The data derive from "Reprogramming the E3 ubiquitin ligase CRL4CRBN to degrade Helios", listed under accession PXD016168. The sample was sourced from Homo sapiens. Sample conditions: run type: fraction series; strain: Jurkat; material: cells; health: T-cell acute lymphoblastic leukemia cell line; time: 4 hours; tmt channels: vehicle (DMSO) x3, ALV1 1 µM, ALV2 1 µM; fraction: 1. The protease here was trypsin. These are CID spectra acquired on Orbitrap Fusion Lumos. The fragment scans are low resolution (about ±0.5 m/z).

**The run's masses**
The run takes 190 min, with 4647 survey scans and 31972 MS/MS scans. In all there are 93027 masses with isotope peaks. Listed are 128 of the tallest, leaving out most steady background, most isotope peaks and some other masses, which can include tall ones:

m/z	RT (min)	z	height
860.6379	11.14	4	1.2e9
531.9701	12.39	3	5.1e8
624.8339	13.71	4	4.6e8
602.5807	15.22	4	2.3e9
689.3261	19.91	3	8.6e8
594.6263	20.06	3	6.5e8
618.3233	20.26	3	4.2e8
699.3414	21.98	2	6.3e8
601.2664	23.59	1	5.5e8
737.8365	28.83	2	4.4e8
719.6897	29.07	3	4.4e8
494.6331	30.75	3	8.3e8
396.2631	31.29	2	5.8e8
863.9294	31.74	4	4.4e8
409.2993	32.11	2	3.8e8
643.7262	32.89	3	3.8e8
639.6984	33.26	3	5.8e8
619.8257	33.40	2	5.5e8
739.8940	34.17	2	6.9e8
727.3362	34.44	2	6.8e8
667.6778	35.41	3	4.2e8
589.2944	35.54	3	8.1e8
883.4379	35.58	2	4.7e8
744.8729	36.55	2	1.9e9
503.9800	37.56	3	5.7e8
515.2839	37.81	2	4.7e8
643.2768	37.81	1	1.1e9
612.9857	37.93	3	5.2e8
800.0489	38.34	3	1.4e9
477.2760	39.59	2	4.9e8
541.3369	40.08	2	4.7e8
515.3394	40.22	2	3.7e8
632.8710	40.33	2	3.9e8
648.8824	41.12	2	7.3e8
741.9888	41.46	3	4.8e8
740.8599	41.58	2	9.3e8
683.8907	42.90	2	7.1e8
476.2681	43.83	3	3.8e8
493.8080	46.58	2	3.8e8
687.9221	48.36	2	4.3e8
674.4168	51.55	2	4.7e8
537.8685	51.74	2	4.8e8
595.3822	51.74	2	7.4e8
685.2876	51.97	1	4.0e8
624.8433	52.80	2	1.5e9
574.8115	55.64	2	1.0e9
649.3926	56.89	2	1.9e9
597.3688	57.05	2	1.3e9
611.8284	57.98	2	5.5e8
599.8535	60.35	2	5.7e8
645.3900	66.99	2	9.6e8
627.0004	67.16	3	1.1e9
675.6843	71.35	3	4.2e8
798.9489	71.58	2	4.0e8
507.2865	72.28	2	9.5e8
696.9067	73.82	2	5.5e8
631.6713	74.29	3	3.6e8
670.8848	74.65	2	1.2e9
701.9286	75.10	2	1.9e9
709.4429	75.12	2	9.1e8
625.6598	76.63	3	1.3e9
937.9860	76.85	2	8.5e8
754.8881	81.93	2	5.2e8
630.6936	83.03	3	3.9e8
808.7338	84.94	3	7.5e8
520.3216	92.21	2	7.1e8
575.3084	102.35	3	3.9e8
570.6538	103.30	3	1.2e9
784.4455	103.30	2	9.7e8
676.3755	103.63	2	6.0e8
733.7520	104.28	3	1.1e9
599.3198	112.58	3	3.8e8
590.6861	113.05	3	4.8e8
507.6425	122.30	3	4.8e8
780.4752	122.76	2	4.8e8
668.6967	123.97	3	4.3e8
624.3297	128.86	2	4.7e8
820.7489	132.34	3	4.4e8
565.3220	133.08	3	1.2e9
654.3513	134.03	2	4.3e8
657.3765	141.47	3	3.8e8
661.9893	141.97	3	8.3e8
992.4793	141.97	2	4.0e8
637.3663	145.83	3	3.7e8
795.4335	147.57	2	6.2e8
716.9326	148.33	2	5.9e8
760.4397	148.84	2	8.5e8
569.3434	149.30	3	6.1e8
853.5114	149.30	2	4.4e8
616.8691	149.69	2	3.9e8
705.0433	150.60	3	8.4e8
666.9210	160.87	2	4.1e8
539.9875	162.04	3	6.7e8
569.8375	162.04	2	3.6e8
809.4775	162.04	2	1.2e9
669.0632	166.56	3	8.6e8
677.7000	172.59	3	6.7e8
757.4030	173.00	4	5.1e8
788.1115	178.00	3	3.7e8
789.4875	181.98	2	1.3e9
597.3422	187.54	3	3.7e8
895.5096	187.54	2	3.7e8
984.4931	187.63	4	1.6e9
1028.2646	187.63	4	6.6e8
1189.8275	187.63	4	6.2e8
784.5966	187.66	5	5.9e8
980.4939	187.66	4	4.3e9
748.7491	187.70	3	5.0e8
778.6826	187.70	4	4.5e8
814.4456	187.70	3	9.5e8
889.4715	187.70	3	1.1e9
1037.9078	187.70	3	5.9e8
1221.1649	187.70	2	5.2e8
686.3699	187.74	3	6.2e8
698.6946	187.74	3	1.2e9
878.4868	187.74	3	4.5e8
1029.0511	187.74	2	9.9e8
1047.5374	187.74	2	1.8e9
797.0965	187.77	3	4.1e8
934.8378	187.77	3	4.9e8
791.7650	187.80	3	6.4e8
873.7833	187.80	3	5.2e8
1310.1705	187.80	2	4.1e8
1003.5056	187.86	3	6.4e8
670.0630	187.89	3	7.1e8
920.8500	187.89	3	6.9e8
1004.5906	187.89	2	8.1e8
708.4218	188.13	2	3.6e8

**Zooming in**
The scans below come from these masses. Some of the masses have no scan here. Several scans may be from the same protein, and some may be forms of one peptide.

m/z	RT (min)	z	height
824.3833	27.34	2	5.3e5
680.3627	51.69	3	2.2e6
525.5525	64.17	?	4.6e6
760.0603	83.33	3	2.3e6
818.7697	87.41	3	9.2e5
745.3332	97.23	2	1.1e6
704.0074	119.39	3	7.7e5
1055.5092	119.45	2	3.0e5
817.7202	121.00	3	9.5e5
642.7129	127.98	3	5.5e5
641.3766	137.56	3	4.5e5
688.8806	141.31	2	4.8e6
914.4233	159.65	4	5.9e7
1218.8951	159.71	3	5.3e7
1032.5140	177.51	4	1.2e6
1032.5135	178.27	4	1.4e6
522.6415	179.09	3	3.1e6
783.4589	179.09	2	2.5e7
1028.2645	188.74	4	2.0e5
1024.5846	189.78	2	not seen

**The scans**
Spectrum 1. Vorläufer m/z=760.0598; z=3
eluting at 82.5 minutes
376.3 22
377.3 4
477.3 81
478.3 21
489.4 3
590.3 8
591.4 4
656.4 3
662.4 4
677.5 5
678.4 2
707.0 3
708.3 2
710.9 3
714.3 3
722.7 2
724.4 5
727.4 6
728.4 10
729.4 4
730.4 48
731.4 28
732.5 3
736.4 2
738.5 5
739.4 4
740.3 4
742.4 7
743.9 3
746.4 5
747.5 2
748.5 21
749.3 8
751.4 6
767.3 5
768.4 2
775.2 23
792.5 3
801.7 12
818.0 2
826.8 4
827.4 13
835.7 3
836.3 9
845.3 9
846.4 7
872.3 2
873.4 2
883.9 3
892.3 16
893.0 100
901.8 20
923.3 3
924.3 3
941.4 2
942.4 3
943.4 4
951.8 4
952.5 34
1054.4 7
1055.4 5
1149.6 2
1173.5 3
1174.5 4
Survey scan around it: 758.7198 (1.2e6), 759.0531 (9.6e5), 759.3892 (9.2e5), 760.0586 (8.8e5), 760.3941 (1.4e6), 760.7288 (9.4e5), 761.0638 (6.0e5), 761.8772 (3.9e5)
Candidate peptides:
1. [TMT6plex]-DGGTGLPPEDC[Carbamidomethyl]SVSSITK[TMT6plex] - 90%
Assignments:
y1 376.3
y2 477.3
y3 590.3
y4 677.5
y12^2+ 775.2
b6 730.4
b7 827.4
b12^2+ 708.3
b14^2+ 801.7
b15^2+ 845.3
b16-H2O^2+ 892.3
b15-H2O^2+ or b15-NH3^2+ 836.3
y1 iso1 377.3
y2 iso1 478.3
y3 iso1 591.4
y4 iso1 678.4
b6 iso1 731.4

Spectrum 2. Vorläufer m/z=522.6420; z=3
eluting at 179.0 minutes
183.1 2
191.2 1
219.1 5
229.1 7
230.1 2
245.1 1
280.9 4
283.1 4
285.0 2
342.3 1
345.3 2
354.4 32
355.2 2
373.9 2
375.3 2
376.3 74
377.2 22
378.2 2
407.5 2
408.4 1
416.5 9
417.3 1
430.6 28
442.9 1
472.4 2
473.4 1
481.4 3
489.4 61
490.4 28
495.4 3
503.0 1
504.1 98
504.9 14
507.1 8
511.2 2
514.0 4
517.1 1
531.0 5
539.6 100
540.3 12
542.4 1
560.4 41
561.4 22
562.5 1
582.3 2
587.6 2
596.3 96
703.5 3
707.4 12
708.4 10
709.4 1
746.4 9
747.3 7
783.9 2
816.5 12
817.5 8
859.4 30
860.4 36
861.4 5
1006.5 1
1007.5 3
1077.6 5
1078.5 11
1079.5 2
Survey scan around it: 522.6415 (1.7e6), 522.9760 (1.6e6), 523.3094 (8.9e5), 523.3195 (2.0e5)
Candidate peptides:
1. [TMT6plex]-WTDNIFAIK[TMT6plex] - 99%
Assignments:
y1 376.3
y2 489.4
y3 560.4
y3^2+ 280.9
y4 707.4
y4^2+ 354.4
b4 746.4
b5 859.4
b5^2+ 430.6
b6 1006.5
b6^2+ 504.1
b7 1077.6
b7^2+ 539.6
b8^2+ 596.3
y1 iso1 377.2

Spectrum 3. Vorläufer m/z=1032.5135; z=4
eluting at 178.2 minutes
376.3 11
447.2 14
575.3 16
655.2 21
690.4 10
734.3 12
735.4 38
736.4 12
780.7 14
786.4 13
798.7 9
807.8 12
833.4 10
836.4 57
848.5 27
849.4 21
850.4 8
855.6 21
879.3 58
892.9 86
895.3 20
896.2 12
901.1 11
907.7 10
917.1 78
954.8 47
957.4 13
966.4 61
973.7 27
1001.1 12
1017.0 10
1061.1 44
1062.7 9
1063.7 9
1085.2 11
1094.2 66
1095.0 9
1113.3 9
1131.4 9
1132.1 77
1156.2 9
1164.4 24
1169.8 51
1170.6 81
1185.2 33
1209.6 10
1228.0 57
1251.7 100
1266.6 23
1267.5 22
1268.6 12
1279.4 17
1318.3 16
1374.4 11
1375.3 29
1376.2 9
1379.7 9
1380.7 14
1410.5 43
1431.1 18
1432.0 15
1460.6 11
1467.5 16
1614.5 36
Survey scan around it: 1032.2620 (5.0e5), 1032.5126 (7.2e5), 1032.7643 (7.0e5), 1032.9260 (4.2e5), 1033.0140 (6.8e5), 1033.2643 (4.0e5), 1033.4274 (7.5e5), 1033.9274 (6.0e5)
Candidate peptides:
1. [TMT6plex]-AIVDC[Carbamidomethyl]GFEHPSEVQHEC[Carbamidomethyl]IPQAILGM[Oxidation]DVLC[Carbamidomethyl]QAK[TMT6plex] at M+1 - 85%
2. other - 15%
Assignments:
y1 376.3
y2 447.2
y3 575.3
y4 735.4
y5 848.5
y7 1062.7
y8 1209.6
y9 1266.6
y10 1379.7
y10^2+ 690.4
y18^2+ 1164.4
b12^2+ 786.4
b13^2+ 836.4
b17^2+ 1113.3
b18^2+ 1169.8
b22^2+ 1374.4
b23^2+ 1431.1
b28^3+ 1131.4
y4 iso1 736.4
y9 iso1 1267.5

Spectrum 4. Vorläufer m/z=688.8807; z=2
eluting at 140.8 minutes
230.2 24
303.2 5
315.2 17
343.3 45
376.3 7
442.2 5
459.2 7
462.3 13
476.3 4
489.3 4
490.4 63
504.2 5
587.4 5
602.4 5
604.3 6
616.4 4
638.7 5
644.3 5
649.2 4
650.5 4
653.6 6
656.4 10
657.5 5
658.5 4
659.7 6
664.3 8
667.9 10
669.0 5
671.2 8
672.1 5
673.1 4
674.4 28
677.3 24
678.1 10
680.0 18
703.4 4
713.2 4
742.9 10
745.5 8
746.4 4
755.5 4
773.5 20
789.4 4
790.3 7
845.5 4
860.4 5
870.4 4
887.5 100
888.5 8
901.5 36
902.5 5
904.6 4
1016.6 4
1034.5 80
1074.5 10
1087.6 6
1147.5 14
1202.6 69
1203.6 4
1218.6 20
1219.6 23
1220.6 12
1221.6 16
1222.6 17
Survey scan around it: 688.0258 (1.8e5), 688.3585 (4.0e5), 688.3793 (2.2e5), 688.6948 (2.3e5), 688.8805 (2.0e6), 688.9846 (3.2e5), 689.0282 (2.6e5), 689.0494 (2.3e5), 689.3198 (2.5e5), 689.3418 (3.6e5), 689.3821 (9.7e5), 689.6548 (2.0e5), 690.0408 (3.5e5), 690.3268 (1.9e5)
Candidate peptides:
1. [TMT6plex]-LFPSVQWDR - 99%
Assignments:
y3 476.3
y4 604.3
y5 703.4
y6 790.3
y7 887.5
y8 1034.5
b1 343.3
b2 490.4
b3 587.4
b4 674.4
b5 773.5
b6 901.5
b7 1087.6
b8 1202.6
y3-NH3 459.2
y7-NH3 870.4
y8-H2O 1016.6
b4-H2O 656.4
b5-H2O 755.5
a1 315.2
a2 462.3
a5 745.5
p-H2O^2+ 680.0
b4-H2O iso1 657.5
y7 iso1 888.5
b6 iso1 902.5
b8 iso1 1203.6

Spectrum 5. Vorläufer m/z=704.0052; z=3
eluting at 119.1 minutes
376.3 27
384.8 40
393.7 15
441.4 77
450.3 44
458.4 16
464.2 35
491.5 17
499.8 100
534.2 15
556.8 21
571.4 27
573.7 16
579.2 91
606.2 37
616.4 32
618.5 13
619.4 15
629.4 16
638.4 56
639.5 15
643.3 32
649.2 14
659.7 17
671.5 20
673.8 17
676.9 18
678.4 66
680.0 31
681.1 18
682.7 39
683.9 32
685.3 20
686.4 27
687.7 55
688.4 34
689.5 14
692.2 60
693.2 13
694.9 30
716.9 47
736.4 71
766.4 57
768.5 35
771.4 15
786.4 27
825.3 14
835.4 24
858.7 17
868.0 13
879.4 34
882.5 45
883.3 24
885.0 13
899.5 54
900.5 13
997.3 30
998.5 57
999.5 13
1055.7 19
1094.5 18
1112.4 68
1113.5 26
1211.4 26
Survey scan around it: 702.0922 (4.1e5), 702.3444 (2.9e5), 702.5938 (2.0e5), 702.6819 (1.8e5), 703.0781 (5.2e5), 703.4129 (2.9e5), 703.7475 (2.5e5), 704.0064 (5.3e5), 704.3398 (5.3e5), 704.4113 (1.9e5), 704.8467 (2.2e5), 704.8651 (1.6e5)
Candidate peptides:
1. [TMT6plex]-EVLQSLVDDGM[Oxidation]VDC[Carbamidomethyl]ER - 99%
Assignments:
y3 464.2
y4 579.2
y5 678.4
y6 825.3
y8 997.3
y9 1112.4
y9^2+ 556.8
y10 1211.4
y10^2+ 606.2
b2 458.4
b3 571.4
b5 786.4
b6 899.5
b7 998.5
b10^2+ 643.3
b11^2+ 716.9
b12^2+ 766.4
b5-H2O 768.5
y7 or b6-NH3 882.5
b6 iso1 900.5
b7 iso1 999.5
y9 iso1 1113.5

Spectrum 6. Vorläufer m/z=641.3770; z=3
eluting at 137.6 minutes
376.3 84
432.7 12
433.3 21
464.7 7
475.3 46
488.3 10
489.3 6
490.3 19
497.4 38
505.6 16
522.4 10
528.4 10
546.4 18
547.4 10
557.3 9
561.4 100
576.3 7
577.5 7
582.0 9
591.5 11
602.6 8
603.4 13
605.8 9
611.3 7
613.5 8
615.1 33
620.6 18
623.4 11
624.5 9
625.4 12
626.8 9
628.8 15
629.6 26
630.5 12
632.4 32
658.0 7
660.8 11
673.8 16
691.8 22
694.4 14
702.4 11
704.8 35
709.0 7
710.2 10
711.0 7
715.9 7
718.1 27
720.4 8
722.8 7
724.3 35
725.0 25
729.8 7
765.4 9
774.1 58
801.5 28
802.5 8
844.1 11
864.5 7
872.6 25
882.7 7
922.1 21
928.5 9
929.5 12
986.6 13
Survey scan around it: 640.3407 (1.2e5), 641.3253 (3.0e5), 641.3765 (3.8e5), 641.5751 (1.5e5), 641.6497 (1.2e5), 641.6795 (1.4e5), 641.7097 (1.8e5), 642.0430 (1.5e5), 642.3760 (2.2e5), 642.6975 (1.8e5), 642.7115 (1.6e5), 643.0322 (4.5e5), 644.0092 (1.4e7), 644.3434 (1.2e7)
Candidate peptides:
1. [TMT6plex]-LTLHGLQ[Deamidated]QYYVK[TMT6plex] - 95%
Assignments:
y1 376.3
y2 475.3
y4 801.5
y5 929.5
y8^2+ 615.1
b3 557.3
b4 694.4
b6 864.5
b7^2+ 497.4
b8^2+ 561.4
b10^2+ 724.3
b11^2+ 774.1
y4 iso1 802.5

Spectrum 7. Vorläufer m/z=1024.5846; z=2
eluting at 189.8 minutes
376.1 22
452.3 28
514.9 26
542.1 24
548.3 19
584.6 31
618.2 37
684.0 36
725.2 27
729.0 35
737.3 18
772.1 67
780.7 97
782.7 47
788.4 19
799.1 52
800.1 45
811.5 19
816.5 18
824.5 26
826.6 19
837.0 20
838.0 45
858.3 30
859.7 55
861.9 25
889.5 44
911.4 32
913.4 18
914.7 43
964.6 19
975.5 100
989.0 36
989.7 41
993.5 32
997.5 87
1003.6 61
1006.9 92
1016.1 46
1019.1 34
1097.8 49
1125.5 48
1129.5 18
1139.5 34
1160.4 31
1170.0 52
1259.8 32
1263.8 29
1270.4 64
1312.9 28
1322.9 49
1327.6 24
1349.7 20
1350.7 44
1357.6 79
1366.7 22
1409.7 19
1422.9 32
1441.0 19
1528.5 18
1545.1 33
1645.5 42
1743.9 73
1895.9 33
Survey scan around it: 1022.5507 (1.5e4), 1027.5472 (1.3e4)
Candidate peptides: unknown

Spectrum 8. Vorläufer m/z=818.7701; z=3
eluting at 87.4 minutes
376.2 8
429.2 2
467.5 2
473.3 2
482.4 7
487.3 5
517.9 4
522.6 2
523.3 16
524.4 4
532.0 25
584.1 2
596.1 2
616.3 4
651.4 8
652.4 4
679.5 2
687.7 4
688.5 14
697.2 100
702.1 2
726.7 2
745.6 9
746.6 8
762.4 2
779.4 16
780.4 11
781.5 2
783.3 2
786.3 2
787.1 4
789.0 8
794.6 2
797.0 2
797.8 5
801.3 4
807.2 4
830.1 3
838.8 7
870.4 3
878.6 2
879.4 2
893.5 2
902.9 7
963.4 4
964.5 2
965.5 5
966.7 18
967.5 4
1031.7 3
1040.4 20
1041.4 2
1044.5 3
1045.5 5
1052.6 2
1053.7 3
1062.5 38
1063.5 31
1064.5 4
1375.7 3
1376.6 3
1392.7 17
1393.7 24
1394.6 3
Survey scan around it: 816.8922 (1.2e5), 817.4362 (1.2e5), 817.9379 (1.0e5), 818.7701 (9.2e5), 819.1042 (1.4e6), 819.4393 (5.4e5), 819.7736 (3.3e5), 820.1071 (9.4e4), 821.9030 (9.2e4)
Candidate peptides:
1. EK[TMT6plex]EEFAVPENSSVQQFK[TMT6plex] - 98%
Assignments:
y1 376.2
y2 523.3
y3 651.4
y4 779.4
y5 878.6
y6 965.5
y7 1052.6
y10 1392.7
y10^2+ 697.2
b2 487.3
b3 616.3
b6 963.4
b7 1062.5
b7^2+ 532.0
b11^2+ 745.6
b12^2+ 789.0
b15^2+ 966.7
b16^2+ 1040.4
y10-NH3 1375.7
b7-H2O 1044.5
b7-NH3 1045.5
y2 iso1 524.4
y3 iso1 652.4
b6 iso1 964.5
b7 iso1 1063.5

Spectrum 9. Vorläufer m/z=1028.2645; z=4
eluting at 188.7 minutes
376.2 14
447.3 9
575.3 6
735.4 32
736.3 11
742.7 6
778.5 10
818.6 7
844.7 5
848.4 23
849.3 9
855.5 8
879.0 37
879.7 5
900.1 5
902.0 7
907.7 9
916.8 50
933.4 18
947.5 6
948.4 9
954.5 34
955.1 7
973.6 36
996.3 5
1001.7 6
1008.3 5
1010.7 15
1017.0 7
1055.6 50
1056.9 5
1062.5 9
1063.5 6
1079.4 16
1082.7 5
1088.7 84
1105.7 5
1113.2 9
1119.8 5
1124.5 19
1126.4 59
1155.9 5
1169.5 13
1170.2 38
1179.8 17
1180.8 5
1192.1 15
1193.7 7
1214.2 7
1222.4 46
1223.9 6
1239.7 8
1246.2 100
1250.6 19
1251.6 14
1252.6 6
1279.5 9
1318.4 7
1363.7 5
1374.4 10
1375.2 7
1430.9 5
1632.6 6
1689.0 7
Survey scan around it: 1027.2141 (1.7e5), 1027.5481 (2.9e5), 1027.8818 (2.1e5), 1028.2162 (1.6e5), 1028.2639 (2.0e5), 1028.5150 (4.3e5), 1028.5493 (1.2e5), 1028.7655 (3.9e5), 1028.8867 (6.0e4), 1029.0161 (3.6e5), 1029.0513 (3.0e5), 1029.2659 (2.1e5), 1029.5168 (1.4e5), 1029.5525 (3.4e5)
Candidate peptides:
1. [TMT6plex]-AIVDC[Carbamidomethyl]GFEHPSEVQHEC[Carbamidomethyl]IPQAILGMDVLC[Carbamidomethyl]QAK[TMT6plex] - 99%
Assignments:
y1 376.2
y2 447.3
y3 575.3
y4 735.4
y5 848.4
y6 947.5
y7 1062.5
y8 1193.7
y9 1250.6
y10 1363.7
b14^2+ 900.1
b17^2+ 1113.2
b18^2+ 1169.5
b21^3+ 879.0
b22^2+ 1374.4
b22^3+ 916.8
b23^2+ 1430.9
b23^3+ 954.5
b24^3+ 973.6
b26^3+ 1055.6
b30^3+ 1222.4
y17-H2O^2+ or y17-NH3^2+ 1079.4
y4 iso1 736.3
y5 iso1 849.3
y7 iso1 1063.5
y9 iso1 1251.6

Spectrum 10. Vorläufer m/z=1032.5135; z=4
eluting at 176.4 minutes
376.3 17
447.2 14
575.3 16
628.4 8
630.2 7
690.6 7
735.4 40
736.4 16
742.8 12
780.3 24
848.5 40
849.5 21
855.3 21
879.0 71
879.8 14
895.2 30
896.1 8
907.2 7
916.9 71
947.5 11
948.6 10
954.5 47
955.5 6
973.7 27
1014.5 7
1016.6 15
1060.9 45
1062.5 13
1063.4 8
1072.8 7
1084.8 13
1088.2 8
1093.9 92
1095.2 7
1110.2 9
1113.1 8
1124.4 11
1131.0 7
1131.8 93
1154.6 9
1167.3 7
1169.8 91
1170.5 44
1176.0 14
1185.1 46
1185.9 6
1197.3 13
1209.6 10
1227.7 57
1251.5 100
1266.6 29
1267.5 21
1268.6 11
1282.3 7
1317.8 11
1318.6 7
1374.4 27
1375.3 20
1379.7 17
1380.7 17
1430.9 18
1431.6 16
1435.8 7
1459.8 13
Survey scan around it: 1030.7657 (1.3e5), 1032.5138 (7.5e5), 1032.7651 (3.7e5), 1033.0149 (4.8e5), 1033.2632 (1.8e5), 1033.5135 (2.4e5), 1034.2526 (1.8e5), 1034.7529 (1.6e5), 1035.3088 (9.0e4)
Candidate peptides:
1. [TMT6plex]-AIVDC[Carbamidomethyl]GFEHPSEVQHEC[Carbamidomethyl]IPQAILGM[Oxidation]DVLC[Carbamidomethyl]QAK[TMT6plex] at M+1 - 90%
Assignments:
y1 376.3
y2 447.2
y3 575.3
y4 735.4
y5 848.5
y6 947.5
y7 1062.5
y8 1209.6
y9 1266.6
y10 1379.7
y10^2+ 690.6
y14^2+ 895.2
b4 628.4
b17^2+ 1113.1
b18^2+ 1169.8
b18^3+ 780.3
b20^2+ 1282.3
b20^3+ 855.3
b21^2+ 1317.8
b21^3+ 879.0
b22^2+ 1374.4
b22^3+ 916.9
b23^2+ 1430.9
b23^3+ 954.5
b26^3+ 1060.9
y4 iso1 736.4
y5 iso1 849.5
y7 iso1 1063.4
y9 iso1 1267.5
y10 iso1 1380.7

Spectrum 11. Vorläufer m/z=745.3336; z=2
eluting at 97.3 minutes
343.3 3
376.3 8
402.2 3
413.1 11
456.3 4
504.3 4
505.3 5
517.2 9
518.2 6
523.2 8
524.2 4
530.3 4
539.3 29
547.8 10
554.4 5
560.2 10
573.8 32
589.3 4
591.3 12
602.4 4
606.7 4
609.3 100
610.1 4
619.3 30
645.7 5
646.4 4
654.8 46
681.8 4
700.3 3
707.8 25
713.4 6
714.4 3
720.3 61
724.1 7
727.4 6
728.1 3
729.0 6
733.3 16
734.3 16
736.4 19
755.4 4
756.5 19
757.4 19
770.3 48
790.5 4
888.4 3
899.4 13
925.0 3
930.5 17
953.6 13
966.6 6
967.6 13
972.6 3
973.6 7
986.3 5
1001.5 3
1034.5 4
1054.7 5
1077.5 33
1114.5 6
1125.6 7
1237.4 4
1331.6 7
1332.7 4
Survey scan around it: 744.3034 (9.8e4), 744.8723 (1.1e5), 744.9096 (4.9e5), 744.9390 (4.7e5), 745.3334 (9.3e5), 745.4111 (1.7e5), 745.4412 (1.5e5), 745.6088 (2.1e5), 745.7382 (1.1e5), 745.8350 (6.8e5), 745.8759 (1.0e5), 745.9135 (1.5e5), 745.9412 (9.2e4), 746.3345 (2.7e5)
Candidate peptides:
1. [TMT6plex]-MTEEPLM[Oxidation]C[Carbamidomethyl]AY - 99%
Assignments:
y3 413.1
y4 560.2
y6 770.3
y7 899.4
b3 591.3
b4 720.3
b6 930.5
b7 1077.5
b8 1237.4
p-H2O^2+ 736.4

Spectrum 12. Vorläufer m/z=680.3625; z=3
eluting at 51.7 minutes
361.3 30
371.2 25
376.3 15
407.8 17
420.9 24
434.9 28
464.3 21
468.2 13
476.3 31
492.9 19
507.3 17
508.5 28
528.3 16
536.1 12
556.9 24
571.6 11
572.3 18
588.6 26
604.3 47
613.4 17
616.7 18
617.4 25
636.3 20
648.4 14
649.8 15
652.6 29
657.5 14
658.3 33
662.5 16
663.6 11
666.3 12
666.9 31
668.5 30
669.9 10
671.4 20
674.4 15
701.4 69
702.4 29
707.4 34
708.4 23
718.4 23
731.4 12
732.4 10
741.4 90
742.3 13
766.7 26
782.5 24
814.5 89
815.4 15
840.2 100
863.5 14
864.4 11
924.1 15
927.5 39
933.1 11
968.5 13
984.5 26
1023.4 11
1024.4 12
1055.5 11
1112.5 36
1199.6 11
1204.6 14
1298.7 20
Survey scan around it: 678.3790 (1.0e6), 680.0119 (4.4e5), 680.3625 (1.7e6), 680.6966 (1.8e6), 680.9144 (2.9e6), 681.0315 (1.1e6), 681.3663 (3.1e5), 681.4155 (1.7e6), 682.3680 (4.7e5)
Candidate peptides:
1. [TMT6plex]-ENVELLGSQVHQDSVR - 99%
Assignments:
y3 361.3
y4 476.3
y5 604.3
y6 741.4
y6^2+ 371.2
y7^2+ 420.9
y8 968.5
y9 1055.5
y9^2+ 528.3
y10 1112.5
y10^2+ 556.9
y11^2+ 613.4
y12^2+ 669.9
b3 572.3
b4 701.4
b5 814.5
b6 927.5
b7 984.5
b9 1199.6
b10 1298.7
b10^2+ 649.8
b11^2+ 718.4
b12^2+ 782.5
b13^2+ 840.2
b15^2+ 933.1
b15-H2O^2+ 924.1
p-H2O^3+ 674.4
b4 iso1 702.4
y6 iso1 742.3
b5 iso1 815.4

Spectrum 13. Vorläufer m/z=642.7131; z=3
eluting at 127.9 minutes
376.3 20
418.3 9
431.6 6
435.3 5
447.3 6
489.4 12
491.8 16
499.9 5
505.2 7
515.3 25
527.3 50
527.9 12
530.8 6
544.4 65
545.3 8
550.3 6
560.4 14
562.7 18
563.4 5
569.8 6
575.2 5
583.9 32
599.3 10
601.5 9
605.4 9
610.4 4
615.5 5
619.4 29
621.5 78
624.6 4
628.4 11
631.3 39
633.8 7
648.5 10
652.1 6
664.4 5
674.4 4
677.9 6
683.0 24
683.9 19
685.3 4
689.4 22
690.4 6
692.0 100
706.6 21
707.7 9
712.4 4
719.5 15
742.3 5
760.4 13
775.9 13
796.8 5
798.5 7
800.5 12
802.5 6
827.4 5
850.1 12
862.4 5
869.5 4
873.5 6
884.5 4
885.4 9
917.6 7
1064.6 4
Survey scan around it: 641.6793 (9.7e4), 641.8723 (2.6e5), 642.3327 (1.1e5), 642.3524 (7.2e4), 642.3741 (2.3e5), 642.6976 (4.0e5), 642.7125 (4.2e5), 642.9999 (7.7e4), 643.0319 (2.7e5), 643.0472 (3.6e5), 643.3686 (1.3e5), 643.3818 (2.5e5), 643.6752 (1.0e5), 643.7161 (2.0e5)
Candidate peptides:
1. [TMT6plex]-NHLLQFALESPAK[TMT6plex] - 99%
Assignments:
y1 376.3
y2 447.3
y3 544.4
y4 631.3
y5 760.4
y6 873.5
y9^2+ 610.4
b5^2+ 418.3
b6^2+ 491.8
b7^2+ 527.3
b8^2+ 583.9
b9^2+ 648.5
b10^2+ 692.0
b12^2+ 775.9
y9-H2O^2+ 601.5
b4-H2O 689.4
b10-H2O^2+ 683.0
y3 iso1 545.3

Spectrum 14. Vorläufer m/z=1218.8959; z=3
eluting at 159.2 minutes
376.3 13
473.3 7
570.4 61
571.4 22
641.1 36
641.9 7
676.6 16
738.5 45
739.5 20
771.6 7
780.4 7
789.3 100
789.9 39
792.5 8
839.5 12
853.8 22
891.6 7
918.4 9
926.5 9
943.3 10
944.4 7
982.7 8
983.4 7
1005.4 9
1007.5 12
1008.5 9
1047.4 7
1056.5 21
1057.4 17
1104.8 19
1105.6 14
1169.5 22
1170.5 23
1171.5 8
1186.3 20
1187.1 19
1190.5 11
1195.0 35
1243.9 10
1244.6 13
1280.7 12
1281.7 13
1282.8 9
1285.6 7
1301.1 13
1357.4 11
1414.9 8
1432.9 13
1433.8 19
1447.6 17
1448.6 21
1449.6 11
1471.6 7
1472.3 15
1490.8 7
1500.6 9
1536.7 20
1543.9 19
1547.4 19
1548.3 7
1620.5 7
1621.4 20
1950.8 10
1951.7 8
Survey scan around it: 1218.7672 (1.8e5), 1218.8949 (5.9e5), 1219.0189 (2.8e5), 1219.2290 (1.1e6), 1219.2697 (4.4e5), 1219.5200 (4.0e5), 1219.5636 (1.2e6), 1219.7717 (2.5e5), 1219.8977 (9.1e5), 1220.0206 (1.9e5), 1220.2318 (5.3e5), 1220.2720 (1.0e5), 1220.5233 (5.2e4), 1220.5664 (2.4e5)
Candidate peptides:
1. [Acetyl]-AEQDVENDLLDYDEEEEPQAPQESTPAPPK[TMT6plex] - 99%
Assignments:
y1 376.3
y2 473.3
y3 570.4
y5 738.5
y6 839.5
y7 926.5
y10 1280.7
y10^2+ 641.1
y11^2+ 676.6
y13^2+ 789.3
y15^2+ 918.4
y16^2+ 982.7
y17^2+ 1047.4
y18^2+ 1104.8
y19^2+ 1186.3
y20^2+ 1243.9
y24^2+ 1471.6
b8 943.3
b9 1056.5
b10 1169.5
b12 1447.6
y3 iso1 571.4
y5 iso1 739.5
b8 iso1 944.4
b9 iso1 1057.4

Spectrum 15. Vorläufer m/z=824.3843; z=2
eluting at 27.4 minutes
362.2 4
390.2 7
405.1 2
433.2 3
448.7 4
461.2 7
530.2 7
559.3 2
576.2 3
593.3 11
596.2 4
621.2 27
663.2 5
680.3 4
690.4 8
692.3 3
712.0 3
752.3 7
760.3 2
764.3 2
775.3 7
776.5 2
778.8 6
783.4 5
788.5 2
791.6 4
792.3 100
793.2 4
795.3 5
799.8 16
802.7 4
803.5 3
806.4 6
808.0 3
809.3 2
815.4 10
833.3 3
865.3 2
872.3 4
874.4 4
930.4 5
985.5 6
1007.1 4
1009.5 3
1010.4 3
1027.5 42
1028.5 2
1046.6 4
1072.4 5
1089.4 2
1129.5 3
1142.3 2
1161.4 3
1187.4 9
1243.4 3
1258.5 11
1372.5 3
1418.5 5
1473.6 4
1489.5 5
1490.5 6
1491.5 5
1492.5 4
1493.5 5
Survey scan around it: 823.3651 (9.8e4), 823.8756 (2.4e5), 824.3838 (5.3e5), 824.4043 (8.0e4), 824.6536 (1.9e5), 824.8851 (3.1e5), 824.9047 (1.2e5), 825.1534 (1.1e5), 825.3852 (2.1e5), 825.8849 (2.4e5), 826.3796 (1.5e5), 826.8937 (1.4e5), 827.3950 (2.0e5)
Candidate peptides:
1. [TMT6plex]-C[Carbamidomethyl]AC[Carbamidomethyl]PPGLSGPSC[Carbamidomethyl]R - 99%
Assignments:
y5 576.2
y6 663.2
y8 833.3
y9 930.4
y10 1027.5
y11 1187.4
y12 1258.5
b1 390.2
b2 461.2
b3 621.2
b6 872.3
b7 985.5
b8 1072.4
b9 1129.5
b12 1473.6
y3-NH3 405.1
y5-NH3 559.3
y10-H2O 1009.5
y10-NH3 1010.4
a1 362.2
a2 433.2
a3 593.3
a4 690.4
y10 iso1 1028.5

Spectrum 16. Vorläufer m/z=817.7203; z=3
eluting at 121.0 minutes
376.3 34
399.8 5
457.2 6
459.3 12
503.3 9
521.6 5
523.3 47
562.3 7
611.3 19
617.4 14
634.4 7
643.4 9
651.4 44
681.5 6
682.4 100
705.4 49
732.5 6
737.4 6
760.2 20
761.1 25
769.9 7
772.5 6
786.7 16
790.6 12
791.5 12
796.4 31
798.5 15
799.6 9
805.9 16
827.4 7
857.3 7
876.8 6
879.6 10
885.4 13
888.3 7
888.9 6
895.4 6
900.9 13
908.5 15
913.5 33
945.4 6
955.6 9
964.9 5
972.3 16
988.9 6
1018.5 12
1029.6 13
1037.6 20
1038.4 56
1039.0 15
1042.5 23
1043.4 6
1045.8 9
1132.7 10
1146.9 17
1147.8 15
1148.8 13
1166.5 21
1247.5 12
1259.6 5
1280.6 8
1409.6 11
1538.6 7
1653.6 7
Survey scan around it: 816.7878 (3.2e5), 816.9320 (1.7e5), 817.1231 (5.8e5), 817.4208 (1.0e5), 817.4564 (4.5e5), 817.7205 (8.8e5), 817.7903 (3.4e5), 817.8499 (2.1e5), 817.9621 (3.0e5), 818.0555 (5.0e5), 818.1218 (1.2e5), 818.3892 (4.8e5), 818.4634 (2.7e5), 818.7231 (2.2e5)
Candidate peptides:
1. [TMT6plex]-SFFAPEEENEEDFQM[Oxidation]K[TMT6plex] - 99%
Assignments:
y1 376.3
y2 523.3
y3 651.4
y4 798.5
y4^2+ 399.8
y5 913.5
y5^2+ 457.2
y6 1042.5
y8^2+ 643.4
y10^2+ 772.5
y12^2+ 885.4
b3 611.3
b4 682.4
b6 908.5
b7 1037.6
b8 1166.5
b9 1280.6
b10 1409.6
b10^2+ 705.4
b11 1538.6
b11^2+ 769.9
b12 1653.6
b12^2+ 827.4
b13^2+ 900.9
b14^2+ 964.9
b15^2+ 1038.4
y5-H2O 895.4
b11-H2O^2+ 761.1
b15-H2O^2+ 1029.6
y4 iso1 799.6
y6 iso1 1043.4

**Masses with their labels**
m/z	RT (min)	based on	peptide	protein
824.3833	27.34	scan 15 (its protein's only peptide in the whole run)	[TMT6plex]-C[Carbamidomethyl]AC[Carbamidomethyl]PPGLSGPSC[Carbamidomethyl]R	NOTCH3 (rests on one peptide)
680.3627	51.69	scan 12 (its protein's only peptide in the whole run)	[TMT6plex]-ENVELLGSQVHQDSVR	TMEM44 (rests on one peptide)
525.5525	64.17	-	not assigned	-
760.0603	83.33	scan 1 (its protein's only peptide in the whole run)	[TMT6plex]-DGGTGLPPEDC[Carbamidomethyl]SVSSITK[TMT6plex]	CWF19L2 (rests on one peptide)
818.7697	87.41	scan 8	EK[TMT6plex]EEFAVPENSSVQQFK[TMT6plex]	UBQLN1 (or a close relative)
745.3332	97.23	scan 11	[TMT6plex]-MTEEPLM[Oxidation]C[Carbamidomethyl]AY	ACADM
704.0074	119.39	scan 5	[TMT6plex]-EVLQSLVDDGM[Oxidation]VDC[Carbamidomethyl]ER	MND1
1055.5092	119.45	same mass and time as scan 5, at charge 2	[TMT6plex]-EVLQSLVDDGM[Oxidation]VDC[Carbamidomethyl]ER	MND1
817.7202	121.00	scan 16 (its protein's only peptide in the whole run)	[TMT6plex]-SFFAPEEENEEDFQM[Oxidation]K[TMT6plex]	TAF1 (or a close relative) (rests on one peptide)
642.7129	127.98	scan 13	[TMT6plex]-NHLLQFALESPAK[TMT6plex]	RAD18
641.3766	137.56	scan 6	[TMT6plex]-LTLHGLQ[Deamidated]QYYVK[TMT6plex]	DDX39A (or a close relative)
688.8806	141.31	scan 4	[TMT6plex]-LFPSVQWDR	AP4M1
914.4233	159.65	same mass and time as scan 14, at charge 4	[Acetyl]-AEQDVENDLLDYDEEEEPQAPQESTPAPPK[TMT6plex]	DDX39A
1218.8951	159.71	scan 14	[Acetyl]-AEQDVENDLLDYDEEEEPQAPQESTPAPPK[TMT6plex]	DDX39A
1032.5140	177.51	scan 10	[TMT6plex]-AIVDC[Carbamidomethyl]GFEHPSEVQHEC[Carbamidomethyl]IPQAILGM[Oxidation]DVLC[Carbamidomethyl]QAK[TMT6plex] at M+1	DDX39A (or a close relative)
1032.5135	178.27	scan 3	[TMT6plex]-AIVDC[Carbamidomethyl]GFEHPSEVQHEC[Carbamidomethyl]IPQAILGM[Oxidation]DVLC[Carbamidomethyl]QAK[TMT6plex] at M+1	DDX39A (or a close relative)
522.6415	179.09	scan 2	[TMT6plex]-WTDNIFAIK[TMT6plex]	MND1
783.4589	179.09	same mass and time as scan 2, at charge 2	[TMT6plex]-WTDNIFAIK[TMT6plex]	MND1
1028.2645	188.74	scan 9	[TMT6plex]-AIVDC[Carbamidomethyl]GFEHPSEVQHEC[Carbamidomethyl]IPQAILGMDVLC[Carbamidomethyl]QAK[TMT6plex]	DDX39A (or a close relative)
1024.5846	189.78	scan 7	not assigned	-

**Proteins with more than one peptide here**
- Scans 2 and 5: 2 peptides of Meiotic nuclear division protein 1 homolog (MND1, Q9BWT6). These scans cover residues 49-64 and 169-177 of its 205 residues.
- Scans 3, 6, 9, 10 and 14: 3 peptides of ATP-dependent RNA helicase DDX39A (DDX39A, O00148). These scans cover residues 2-31, 58-89 and 256-267 of its 427 residues. 2 of the peptides could also come from a close relative.